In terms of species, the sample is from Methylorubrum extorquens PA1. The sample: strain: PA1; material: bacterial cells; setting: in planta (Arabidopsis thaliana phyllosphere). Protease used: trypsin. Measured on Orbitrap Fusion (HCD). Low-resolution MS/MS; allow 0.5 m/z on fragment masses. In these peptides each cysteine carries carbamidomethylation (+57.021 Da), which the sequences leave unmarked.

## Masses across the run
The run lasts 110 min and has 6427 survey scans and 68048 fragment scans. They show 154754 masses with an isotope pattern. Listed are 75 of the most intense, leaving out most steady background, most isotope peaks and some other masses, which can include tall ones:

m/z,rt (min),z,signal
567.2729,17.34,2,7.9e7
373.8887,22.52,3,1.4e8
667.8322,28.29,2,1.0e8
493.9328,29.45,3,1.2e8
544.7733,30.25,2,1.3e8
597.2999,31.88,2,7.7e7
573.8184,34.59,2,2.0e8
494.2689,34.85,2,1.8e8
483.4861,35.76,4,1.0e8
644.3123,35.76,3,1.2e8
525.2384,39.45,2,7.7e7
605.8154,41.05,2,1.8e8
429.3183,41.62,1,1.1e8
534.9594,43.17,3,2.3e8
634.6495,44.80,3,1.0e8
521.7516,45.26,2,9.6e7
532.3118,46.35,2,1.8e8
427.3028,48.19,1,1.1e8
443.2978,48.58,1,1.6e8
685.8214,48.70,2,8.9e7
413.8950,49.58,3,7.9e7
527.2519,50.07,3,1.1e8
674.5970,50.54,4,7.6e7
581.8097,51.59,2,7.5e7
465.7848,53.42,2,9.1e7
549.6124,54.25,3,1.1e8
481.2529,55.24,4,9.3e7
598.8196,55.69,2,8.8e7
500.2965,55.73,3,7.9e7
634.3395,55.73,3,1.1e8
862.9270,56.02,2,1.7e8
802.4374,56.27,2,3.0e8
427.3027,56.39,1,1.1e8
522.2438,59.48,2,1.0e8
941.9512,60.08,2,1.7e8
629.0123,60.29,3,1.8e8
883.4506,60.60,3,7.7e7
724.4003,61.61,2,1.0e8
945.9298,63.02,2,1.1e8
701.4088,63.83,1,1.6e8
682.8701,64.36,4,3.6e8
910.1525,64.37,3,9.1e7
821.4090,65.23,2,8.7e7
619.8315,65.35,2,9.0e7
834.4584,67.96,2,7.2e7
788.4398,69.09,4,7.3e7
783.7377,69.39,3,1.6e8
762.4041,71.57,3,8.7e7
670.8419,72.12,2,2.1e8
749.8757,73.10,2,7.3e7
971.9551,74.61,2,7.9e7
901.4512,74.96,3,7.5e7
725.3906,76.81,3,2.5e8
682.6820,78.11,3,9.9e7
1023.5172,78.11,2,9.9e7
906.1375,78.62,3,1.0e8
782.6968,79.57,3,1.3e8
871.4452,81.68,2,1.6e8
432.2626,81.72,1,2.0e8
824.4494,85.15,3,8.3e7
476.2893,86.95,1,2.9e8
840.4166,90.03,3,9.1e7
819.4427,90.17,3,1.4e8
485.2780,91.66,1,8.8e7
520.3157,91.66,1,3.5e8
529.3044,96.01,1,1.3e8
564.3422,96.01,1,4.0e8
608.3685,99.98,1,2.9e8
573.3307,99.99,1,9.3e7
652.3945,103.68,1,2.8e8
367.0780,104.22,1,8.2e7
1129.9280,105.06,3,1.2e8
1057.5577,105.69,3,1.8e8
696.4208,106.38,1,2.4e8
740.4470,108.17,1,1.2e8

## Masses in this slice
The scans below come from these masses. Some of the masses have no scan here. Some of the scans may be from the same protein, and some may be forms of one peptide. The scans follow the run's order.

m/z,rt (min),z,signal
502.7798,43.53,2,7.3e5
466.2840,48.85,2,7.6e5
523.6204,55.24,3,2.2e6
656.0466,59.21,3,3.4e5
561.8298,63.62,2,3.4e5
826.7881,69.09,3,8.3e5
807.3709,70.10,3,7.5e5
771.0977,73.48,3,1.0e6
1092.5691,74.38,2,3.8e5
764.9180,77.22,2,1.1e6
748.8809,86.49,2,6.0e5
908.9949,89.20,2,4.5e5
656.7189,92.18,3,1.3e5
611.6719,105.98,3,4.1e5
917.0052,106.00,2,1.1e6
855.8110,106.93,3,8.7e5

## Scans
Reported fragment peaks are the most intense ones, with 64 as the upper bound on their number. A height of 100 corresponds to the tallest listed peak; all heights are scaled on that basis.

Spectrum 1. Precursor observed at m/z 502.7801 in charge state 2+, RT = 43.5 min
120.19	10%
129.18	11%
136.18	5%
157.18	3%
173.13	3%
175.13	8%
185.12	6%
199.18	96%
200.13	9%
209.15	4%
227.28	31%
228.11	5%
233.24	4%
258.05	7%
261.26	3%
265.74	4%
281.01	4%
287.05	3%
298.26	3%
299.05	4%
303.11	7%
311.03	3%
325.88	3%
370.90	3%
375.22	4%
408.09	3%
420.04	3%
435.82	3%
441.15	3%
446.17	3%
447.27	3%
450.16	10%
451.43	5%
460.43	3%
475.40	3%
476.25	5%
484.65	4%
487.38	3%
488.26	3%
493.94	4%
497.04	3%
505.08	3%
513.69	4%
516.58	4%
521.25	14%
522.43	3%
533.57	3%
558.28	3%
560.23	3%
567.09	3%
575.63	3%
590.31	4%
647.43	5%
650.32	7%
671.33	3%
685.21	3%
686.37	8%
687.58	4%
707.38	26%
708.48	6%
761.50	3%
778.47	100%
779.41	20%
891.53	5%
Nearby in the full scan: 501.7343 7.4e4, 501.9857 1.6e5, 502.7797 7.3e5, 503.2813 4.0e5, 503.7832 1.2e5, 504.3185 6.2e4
Ranked matches:
#1 LIAGEAFGAR	99%
Protein: Pirin family protein (KEC54_00735, A0AAX3WF45, Methylorubrum extorquens)
Identified fragments:
120.19  immonium F
157.18  y1-H2O
175.13  y1
199.18  a2
209.15  b2-H2O
227.28  b2
298.26  b3
303.11  y3
450.16  y4
521.25  y5
522.43  y5 isotope
650.32  y6
707.38  y7
708.48  y7 isotope
778.47  y8
779.41  y8 isotope
891.53  y9

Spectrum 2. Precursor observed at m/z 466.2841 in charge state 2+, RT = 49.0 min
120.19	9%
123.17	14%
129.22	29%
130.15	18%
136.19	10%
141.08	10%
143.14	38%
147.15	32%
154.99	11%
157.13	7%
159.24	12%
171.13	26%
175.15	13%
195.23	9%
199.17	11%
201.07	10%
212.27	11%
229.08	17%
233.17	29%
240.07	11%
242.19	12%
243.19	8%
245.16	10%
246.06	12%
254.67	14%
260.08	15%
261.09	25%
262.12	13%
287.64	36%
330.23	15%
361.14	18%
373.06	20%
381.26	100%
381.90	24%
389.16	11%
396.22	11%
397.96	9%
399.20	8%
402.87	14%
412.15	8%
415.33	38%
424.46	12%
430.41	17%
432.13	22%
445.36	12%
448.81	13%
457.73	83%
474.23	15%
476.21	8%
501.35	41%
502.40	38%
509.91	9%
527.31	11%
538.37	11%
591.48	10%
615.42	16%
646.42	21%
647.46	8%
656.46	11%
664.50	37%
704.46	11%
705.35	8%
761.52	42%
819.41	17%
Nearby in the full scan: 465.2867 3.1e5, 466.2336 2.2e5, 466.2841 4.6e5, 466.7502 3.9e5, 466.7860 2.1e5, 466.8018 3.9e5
Ranked matches:
#1 VAPYAGLIK	99%
Protein: ABC transporter substrate-binding protein (KEC54_27775, A0AAX3WHV7, Methylorubrum extorquens)
Identified fragments:
129.22  y1-H2O
136.19  immonium Y
143.14  a2
147.15  y1
171.13  b2
240.07  a3
242.19  y2-H2O
260.08  y2
381.26  y7^2+
430.41  y4
457.73  precursor-H2O^2+
501.35  y5
664.50  y6
761.52  y7

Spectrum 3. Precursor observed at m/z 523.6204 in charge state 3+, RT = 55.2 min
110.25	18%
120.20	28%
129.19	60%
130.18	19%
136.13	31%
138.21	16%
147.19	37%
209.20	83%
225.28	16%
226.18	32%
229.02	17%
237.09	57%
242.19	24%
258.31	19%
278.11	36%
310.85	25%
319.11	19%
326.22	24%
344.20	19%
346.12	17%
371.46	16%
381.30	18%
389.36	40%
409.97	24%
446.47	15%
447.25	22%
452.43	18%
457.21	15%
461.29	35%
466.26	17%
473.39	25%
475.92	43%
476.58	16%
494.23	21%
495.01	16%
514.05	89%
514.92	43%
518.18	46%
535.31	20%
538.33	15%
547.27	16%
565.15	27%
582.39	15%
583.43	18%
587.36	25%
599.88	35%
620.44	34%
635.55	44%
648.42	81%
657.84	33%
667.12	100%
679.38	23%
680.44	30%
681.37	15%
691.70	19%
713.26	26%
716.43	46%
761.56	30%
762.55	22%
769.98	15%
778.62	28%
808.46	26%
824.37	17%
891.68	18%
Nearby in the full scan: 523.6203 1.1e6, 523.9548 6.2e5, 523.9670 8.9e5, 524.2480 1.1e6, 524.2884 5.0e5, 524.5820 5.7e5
Ranked matches:
#1 HVGSIADKIIQEMK	99%
Protein: Ribosomal silencing factor RsfS (rsfS, A0AAX3WRM9, Methylorubrum extorquens)
Identified fragments:
129.19  y1-H2O
147.19  y1
209.20  a2
237.09  b2
278.11  y2
381.30  b4
452.43  b9-H2O^2+
461.29  b9^2+
535.31  y4
538.33  y9^2+
547.27  b6-H2O
648.42  y5
667.12  y12^2+
680.44  b7
681.37  b7 isotope
716.43  y13^2+
761.56  y6
808.46  b8

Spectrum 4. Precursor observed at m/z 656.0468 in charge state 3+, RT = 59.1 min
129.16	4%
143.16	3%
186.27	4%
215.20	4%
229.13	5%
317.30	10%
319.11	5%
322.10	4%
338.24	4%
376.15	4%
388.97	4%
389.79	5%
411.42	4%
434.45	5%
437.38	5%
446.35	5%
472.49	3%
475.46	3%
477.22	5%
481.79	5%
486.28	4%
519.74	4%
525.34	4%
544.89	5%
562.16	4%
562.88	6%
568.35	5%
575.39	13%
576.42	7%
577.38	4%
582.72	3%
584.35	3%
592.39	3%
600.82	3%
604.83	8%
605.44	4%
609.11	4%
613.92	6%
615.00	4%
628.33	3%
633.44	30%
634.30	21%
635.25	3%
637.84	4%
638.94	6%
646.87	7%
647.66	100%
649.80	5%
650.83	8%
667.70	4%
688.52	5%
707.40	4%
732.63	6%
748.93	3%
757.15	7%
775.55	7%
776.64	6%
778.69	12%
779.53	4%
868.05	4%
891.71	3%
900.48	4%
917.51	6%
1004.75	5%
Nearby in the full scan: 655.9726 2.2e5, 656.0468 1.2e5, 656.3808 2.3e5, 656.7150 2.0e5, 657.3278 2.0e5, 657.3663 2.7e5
Ranked matches:
#1 LRPNSPLLASGQVPVVYR	99%
Protein: Putative capsule polysaccharide export outer membrane protein (TK0001_3356, A0A2N9ARI7, Methylorubrum extorquens)
Identified fragments:
317.30  y5^2+
338.24  y2
437.38  y3
568.35  b5
633.44  y5
647.66  b6-H2O
732.63  y6
778.69  b7
779.53  b7 isotope
891.71  b8
917.51  y8
1004.75  y9

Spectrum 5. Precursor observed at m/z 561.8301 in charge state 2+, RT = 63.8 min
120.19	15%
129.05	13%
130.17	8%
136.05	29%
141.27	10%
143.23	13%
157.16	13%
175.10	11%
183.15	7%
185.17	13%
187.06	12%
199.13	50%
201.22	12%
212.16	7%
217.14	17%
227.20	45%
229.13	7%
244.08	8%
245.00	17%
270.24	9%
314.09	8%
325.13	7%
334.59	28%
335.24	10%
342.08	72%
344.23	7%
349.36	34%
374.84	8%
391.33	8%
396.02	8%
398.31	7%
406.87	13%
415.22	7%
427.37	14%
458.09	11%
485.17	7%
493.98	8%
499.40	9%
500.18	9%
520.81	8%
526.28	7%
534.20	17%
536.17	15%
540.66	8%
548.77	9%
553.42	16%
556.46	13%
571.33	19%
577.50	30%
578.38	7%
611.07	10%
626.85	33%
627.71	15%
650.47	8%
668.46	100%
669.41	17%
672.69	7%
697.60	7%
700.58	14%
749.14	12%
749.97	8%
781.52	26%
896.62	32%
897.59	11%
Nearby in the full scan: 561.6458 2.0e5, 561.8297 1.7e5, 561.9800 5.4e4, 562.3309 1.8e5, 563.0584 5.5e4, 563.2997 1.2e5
Ranked matches:
#1 LLDLPPVAER	99%
Protein: Hydroxyneurosporene methyltransferase CrtF (crtF, A0A2N9AQQ8, Methylorubrum extorquens)
Identified fragments:
157.16  y1-H2O
175.10  y1
199.13  a2
227.20  b2
342.08  b3
391.33  y7^2+
427.37  a4
571.33  y5
668.46  y6
669.41  y6 isotope
781.52  y7
896.62  y8
897.59  y8 isotope

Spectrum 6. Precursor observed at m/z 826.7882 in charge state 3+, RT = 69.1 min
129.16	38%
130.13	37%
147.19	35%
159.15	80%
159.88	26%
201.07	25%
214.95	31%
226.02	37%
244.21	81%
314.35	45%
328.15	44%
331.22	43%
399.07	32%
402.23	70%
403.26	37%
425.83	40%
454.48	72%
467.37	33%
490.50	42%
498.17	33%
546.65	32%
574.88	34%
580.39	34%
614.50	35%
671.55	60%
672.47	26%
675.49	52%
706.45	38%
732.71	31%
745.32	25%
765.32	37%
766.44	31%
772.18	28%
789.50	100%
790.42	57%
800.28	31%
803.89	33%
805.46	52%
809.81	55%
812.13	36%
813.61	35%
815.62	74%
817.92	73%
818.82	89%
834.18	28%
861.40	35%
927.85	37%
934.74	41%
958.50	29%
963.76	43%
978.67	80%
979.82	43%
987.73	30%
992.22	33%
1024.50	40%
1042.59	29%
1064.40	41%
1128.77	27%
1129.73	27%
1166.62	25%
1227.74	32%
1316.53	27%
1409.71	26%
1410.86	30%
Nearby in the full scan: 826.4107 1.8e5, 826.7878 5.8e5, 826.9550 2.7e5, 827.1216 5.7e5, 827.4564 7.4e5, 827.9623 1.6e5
Ranked matches:
#1 KPGAILVNNAWGESNQQGLVAALK	99%
Protein: ABC transporter substrate-binding protein (KEC54_27775, A0AAX3WHV7, Methylorubrum extorquens)
Identified fragments:
129.16  y1-H2O
147.19  y1
159.15  immonium W
226.02  b2
331.22  y3
402.23  y4
454.48  b9^2+
467.37  b5
580.39  b6
614.50  y6
671.55  y7
672.47  y7 isotope
978.67  b10
979.82  b10 isotope
1128.77  y11
1166.62  b23^2+ or y23-H2O^2+

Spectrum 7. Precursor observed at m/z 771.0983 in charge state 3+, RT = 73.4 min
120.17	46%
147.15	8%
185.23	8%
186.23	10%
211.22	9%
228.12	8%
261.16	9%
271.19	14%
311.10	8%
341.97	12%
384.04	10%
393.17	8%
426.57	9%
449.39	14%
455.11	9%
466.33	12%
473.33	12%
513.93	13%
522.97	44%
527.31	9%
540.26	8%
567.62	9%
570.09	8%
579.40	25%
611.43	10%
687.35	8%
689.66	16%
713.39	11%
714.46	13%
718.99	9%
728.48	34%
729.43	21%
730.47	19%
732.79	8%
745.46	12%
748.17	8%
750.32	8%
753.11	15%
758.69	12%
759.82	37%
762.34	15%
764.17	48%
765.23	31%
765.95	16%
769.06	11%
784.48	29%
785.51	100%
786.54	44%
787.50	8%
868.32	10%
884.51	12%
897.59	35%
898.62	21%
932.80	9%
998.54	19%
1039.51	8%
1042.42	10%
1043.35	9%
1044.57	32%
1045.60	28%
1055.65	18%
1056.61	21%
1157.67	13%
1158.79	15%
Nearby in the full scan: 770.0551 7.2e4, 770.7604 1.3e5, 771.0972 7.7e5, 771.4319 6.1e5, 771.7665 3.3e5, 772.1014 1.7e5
Ranked matches:
#1 LREAGADALFLVGNVGPSAQVVK	99%
Protein: ABC transporter substrate-binding protein (KEC54_27775, A0AAX3WHV7, Methylorubrum extorquens)
Identified fragments:
120.17  immonium F
147.15  y1
449.39  b9^2+
473.33  y4
522.97  b10^2+
527.31  b5
579.40  b11^2+
713.39  b7
714.46  b14^2+
728.48  y7
764.17  b15^2+
784.48  b8
785.51  y8
786.54  y8 isotope
884.51  y9 or b18^2+
897.59  b9
898.62  b9 isotope
998.54  y10
1044.57  b10
1055.65  y11
1157.67  b11

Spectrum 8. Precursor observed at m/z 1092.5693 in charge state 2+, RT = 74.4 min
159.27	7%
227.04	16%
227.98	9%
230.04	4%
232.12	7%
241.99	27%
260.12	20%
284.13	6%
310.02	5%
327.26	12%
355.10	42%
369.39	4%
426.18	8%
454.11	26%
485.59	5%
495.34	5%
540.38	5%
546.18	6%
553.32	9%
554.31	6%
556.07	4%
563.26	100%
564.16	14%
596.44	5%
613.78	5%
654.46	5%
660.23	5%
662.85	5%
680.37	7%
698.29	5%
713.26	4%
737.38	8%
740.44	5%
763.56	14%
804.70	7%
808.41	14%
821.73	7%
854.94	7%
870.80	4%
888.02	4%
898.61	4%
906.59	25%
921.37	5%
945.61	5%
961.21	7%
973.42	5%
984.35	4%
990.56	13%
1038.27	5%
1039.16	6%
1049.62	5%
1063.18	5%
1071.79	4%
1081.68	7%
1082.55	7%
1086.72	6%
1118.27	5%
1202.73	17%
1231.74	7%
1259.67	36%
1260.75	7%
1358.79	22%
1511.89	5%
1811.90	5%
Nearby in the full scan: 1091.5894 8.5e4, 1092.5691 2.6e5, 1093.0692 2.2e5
Ranked matches:
#1 SATIPEQVVGPDGGITVPYAGR	98%
Protein: Putative capsule polysaccharide export outer membrane protein (TK0001_3356, A0A2N9ARI7, Methylorubrum extorquens)
Identified fragments:
159.27  b2
241.99  b3-H2O
260.12  b3
355.10  b4-H2O
546.18  y5-NH3
553.32  y11^2+
563.26  y5
564.16  y5 isotope
763.56  y7
808.41  b8-H2O
906.59  y18^2+
973.42  y10-NH3
990.56  y10
1202.73  y12
1259.67  y13
1260.75  y13 isotope
1358.79  y14
1811.90  y18

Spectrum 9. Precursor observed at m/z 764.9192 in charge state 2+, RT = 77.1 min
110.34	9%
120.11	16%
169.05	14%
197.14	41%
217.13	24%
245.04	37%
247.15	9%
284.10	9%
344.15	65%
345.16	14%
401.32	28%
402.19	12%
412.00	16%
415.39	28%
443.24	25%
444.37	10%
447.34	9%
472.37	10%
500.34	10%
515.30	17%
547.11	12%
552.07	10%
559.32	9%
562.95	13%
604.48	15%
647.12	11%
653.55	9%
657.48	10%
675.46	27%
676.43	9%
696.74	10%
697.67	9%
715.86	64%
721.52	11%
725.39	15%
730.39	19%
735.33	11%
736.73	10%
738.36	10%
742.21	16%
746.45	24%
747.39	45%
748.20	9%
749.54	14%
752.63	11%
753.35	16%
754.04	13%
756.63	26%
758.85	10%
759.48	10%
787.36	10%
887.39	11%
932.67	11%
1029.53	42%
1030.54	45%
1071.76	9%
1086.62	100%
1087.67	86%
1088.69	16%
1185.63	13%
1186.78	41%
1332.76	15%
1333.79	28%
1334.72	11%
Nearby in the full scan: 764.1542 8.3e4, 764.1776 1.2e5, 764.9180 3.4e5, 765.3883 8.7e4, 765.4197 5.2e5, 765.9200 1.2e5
Ranked matches:
#1 VPFVGPWAAGTGITR	99%
Protein: ABC transporter substrate-binding protein (KEC54_27775, A0AAX3WHV7, Methylorubrum extorquens)
Identified fragments:
120.11  immonium F
169.05  a2
197.14  b2
344.15  b3
443.24  b4
444.37  b4 isotope
472.37  a5
500.34  b5
515.30  y10^2+
604.48  y6
675.46  y7
676.43  y7 isotope
715.86  y14^2+
746.45  y8
1029.53  y10
1086.62  y11
1087.67  y11 isotope
1185.63  y12
1332.76  y13

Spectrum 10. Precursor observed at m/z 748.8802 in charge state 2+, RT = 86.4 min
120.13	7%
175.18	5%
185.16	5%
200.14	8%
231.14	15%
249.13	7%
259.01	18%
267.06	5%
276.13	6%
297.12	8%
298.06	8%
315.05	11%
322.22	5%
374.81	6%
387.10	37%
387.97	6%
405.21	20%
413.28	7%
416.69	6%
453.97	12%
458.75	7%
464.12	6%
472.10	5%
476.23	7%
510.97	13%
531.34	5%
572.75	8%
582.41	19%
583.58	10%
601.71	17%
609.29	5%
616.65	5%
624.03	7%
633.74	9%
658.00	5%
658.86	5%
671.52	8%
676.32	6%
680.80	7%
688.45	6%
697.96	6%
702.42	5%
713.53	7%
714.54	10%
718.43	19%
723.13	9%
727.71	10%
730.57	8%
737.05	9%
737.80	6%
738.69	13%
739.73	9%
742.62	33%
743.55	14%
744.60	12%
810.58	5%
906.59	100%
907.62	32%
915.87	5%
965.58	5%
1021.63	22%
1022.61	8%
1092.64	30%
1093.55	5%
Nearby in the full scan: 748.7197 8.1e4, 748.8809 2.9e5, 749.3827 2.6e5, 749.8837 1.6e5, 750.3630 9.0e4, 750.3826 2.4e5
Ranked matches:
#1 EFQADPAGVFIFR	99%
Protein: Putative capsule polysaccharide export outer membrane protein (TK0001_3356, A0A2N9ARI7, Methylorubrum extorquens)
Identified fragments:
120.13  immonium F
175.18  y1
249.13  a2
322.22  y2
387.10  b3-H2O
387.97  b3-H2O isotope
405.21  b3
453.97  y8^2+
476.23  b4
582.41  y4
688.45  b6
738.69  y6
906.59  y8
907.62  y8 isotope
1021.63  y9
1022.61  y9 isotope
1092.64  y10
1093.55  y10 isotope

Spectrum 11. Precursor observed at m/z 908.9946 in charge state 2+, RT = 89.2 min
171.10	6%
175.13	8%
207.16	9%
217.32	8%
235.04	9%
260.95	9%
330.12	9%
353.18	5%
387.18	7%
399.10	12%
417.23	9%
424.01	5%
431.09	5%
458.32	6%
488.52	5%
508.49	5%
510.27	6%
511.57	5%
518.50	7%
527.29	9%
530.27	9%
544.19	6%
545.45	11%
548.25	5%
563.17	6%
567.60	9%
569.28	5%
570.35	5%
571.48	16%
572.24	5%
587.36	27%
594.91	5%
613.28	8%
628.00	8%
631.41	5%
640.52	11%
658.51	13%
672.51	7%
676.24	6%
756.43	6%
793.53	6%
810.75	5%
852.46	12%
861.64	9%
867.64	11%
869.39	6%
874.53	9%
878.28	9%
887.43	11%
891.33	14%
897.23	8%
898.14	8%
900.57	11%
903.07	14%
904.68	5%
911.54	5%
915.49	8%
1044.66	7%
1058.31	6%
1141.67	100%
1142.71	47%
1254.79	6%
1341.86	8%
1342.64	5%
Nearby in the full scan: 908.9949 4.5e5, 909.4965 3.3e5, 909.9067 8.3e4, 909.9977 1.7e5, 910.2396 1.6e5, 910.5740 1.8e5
Ranked matches:
#1 SFLGASLPEGADAITLVR	99%
Protein: Hydroxyneurosporene methyltransferase CrtF (crtF, A0A2N9AQQ8, Methylorubrum extorquens)
Identified fragments:
175.13  y1
207.16  a2
235.04  b2
330.12  b3-H2O
488.52  y4
545.45  b6-H2O
563.17  b6
571.48  y11^2+
628.00  y12^2+
658.51  b7-H2O
672.51  y6
676.24  b7
756.43  b8-NH3
874.53  a9
915.49  y9
1044.66  y10
1141.67  y11
1142.71  y11 isotope
1254.79  y12
1341.86  y13

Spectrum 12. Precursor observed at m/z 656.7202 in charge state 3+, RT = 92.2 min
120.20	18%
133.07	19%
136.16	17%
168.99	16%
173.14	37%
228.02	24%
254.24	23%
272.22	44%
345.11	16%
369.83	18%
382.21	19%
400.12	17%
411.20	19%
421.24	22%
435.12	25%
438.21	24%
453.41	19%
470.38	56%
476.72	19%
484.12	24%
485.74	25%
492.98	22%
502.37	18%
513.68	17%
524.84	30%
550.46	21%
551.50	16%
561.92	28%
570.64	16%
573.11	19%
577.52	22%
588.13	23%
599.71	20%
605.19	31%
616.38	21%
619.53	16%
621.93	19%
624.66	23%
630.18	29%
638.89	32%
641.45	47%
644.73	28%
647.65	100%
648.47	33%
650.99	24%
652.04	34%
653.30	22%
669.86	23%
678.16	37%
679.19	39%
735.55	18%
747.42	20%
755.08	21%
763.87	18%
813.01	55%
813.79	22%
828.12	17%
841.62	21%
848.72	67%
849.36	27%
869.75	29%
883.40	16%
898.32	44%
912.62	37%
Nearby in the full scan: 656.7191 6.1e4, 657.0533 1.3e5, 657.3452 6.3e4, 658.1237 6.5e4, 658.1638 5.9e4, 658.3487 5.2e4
Ranked matches: not identified

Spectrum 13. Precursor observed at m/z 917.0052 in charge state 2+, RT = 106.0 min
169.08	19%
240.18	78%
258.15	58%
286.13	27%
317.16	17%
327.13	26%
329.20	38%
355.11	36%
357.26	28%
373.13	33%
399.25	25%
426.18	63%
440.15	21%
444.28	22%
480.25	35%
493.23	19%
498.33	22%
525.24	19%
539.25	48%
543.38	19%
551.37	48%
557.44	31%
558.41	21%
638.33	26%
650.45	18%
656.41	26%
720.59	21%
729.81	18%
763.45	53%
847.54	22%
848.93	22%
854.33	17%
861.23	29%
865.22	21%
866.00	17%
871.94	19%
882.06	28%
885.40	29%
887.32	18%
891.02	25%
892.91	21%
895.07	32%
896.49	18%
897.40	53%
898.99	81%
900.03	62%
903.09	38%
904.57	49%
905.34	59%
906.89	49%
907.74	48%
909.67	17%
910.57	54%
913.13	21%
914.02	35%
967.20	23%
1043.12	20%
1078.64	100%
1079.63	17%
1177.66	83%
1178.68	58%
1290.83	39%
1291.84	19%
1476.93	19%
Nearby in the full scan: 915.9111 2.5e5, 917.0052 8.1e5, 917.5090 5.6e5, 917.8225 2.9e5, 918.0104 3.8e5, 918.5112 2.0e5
Ranked matches:
#1 VSAVDALVDEALVAYAVK	99%
Protein: ABC transporter substrate-binding protein (KEC54_27775, A0AAX3WHV7, Methylorubrum extorquens)
Identified fragments:
169.08  b2-H2O
240.18  b3-H2O
258.15  b3
317.16  y3
329.20  a4
357.26  b4
444.28  a5
480.25  y4
525.24  b6-H2O
543.38  b6
551.37  y5
638.33  b7-H2O
650.45  y6
656.41  b7
763.45  y7
1078.64  y10
1079.63  y10 isotope
1177.66  y11
1178.68  y11 isotope
1290.83  y12
1291.84  y12 isotope
1476.93  y14

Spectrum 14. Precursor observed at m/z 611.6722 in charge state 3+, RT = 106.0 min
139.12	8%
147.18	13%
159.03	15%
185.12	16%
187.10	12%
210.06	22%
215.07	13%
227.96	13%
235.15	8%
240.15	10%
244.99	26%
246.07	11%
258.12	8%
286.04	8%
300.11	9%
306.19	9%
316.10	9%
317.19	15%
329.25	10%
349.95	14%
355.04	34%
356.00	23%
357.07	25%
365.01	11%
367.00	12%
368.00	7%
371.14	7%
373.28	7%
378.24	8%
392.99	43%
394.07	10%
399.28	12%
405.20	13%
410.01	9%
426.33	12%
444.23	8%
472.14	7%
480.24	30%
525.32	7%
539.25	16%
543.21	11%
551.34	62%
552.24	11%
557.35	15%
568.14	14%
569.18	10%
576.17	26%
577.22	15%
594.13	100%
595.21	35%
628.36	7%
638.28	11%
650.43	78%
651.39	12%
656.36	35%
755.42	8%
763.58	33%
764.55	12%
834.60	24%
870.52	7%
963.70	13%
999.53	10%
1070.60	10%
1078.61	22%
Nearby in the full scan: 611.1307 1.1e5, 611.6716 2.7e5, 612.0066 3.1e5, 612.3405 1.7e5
Same neutral mass as scan 13, in a different charge state and at about the same time. Recurring here: that scan's b6, b7, y3, y4, y5, y6, y7 and y10.
Ranked matches:
#1 VSAVDALVDEALVAYAVK	99%
Protein: ABC transporter substrate-binding protein (KEC54_27775, A0AAX3WHV7, Methylorubrum extorquens)
Identified fragments:
147.18  y1
187.10  b2
240.15  b3-H2O
258.12  b3
317.19  y3
329.25  a4
378.24  b8^2+
444.23  a5
472.14  b5
480.24  y4
525.32  b6-H2O
543.21  b6
551.34  y5
552.24  y5 isotope
628.36  a7
638.28  b7-H2O
650.43  y6
651.39  y6 isotope
656.36  b7
755.42  b8
763.58  y7
764.55  y7 isotope
834.60  y8
870.52  b9
963.70  y9
999.53  b10
1070.60  b11
1078.61  y10

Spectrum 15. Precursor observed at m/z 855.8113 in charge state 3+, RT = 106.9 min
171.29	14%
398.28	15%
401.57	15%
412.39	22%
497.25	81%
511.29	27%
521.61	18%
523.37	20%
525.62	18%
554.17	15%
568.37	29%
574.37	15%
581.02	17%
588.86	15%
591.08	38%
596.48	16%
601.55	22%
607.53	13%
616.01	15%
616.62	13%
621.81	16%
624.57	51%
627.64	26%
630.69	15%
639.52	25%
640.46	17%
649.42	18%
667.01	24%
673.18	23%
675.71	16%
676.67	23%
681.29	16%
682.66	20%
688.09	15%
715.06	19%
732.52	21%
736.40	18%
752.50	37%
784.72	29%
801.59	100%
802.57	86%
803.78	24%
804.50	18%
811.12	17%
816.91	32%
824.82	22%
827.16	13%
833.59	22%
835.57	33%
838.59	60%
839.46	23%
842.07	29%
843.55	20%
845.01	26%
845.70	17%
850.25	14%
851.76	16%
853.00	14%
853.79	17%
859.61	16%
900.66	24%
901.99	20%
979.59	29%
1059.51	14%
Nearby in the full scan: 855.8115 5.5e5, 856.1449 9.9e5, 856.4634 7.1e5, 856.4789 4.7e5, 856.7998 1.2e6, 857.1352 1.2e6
Ranked matches:
#1 AGVVALIGGLDTPVSMAIVPIANQMK	90%
Protein: ABC transporter substrate-binding protein (KEC54_27775, A0AAX3WHV7, Methylorubrum extorquens)
Identified fragments:
398.28  b5
401.57  y7^2+
624.57  b7
667.01  b15-H2O^2+
732.52  b16-H2O^2+
801.59  y7
833.59  b18^2+ or b10-H2O
850.25  precursor-H2O^3+
851.76  b10
900.66  y8

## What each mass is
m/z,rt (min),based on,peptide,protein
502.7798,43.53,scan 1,LIAGEAFGAR,Pirin family protein (A0AAX3WF45)
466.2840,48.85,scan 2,VAPYAGLIK,ABC transporter substrate-binding protein (A0AAX3WHV7)
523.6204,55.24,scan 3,HVGSIADKIIQEMK,rsfS
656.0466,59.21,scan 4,LRPNSPLLASGQVPVVYR,Putative capsule polysaccharide export outer membrane protein (A0A2N9ARI7)
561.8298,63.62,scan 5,LLDLPPVAER,crtF
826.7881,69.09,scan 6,KPGAILVNNAWGESNQQGLVAALK,ABC transporter substrate-binding protein (A0AAX3WHV7)
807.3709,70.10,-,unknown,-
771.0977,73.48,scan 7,LREAGADALFLVGNVGPSAQVVK,ABC transporter substrate-binding protein (A0AAX3WHV7)
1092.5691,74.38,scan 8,SATIPEQVVGPDGGITVPYAGR,Putative capsule polysaccharide export outer membrane protein (A0A2N9ARI7)
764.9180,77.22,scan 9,VPFVGPWAAGTGITR,ABC transporter substrate-binding protein (A0AAX3WHV7)
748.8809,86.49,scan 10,EFQADPAGVFIFR,Putative capsule polysaccharide export outer membrane protein (A0A2N9ARI7)
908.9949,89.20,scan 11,SFLGASLPEGADAITLVR,crtF
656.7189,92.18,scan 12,unknown,-
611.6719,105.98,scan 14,VSAVDALVDEALVAYAVK,ABC transporter substrate-binding protein (A0AAX3WHV7)
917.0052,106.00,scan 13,VSAVDALVDEALVAYAVK,ABC transporter substrate-binding protein (A0AAX3WHV7)
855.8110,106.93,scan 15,AGVVALIGGLDTPVSMAIVPIANQMK,ABC transporter substrate-binding protein (A0AAX3WHV7)

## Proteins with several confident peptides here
- Scans 2, 6, 7, 9, 13, 14 and 15: 6 peptides of ABC transporter substrate-binding protein (KEC54_27775, A0AAX3WHV7, Methylorubrum extorquens). These scans cover residues 102-142, 153-170, 176-199, 225-247 and 354-362 of its 396 residues.
- Scans 4, 8 and 10: 3 peptides of Putative capsule polysaccharide export outer membrane protein (TK0001_3356, A0A2N9ARI7, Methylorubrum extorquens). These scans cover residues 118-139, 293-305 and 315-332 of its 390 residues.
- Scans 5 and 11: 2 peptides of Hydroxyneurosporene methyltransferase CrtF (crtF, A0A2N9AQQ8, Methylorubrum extorquens). These scans cover residues 243-252 and 272-289 of its 385 residues.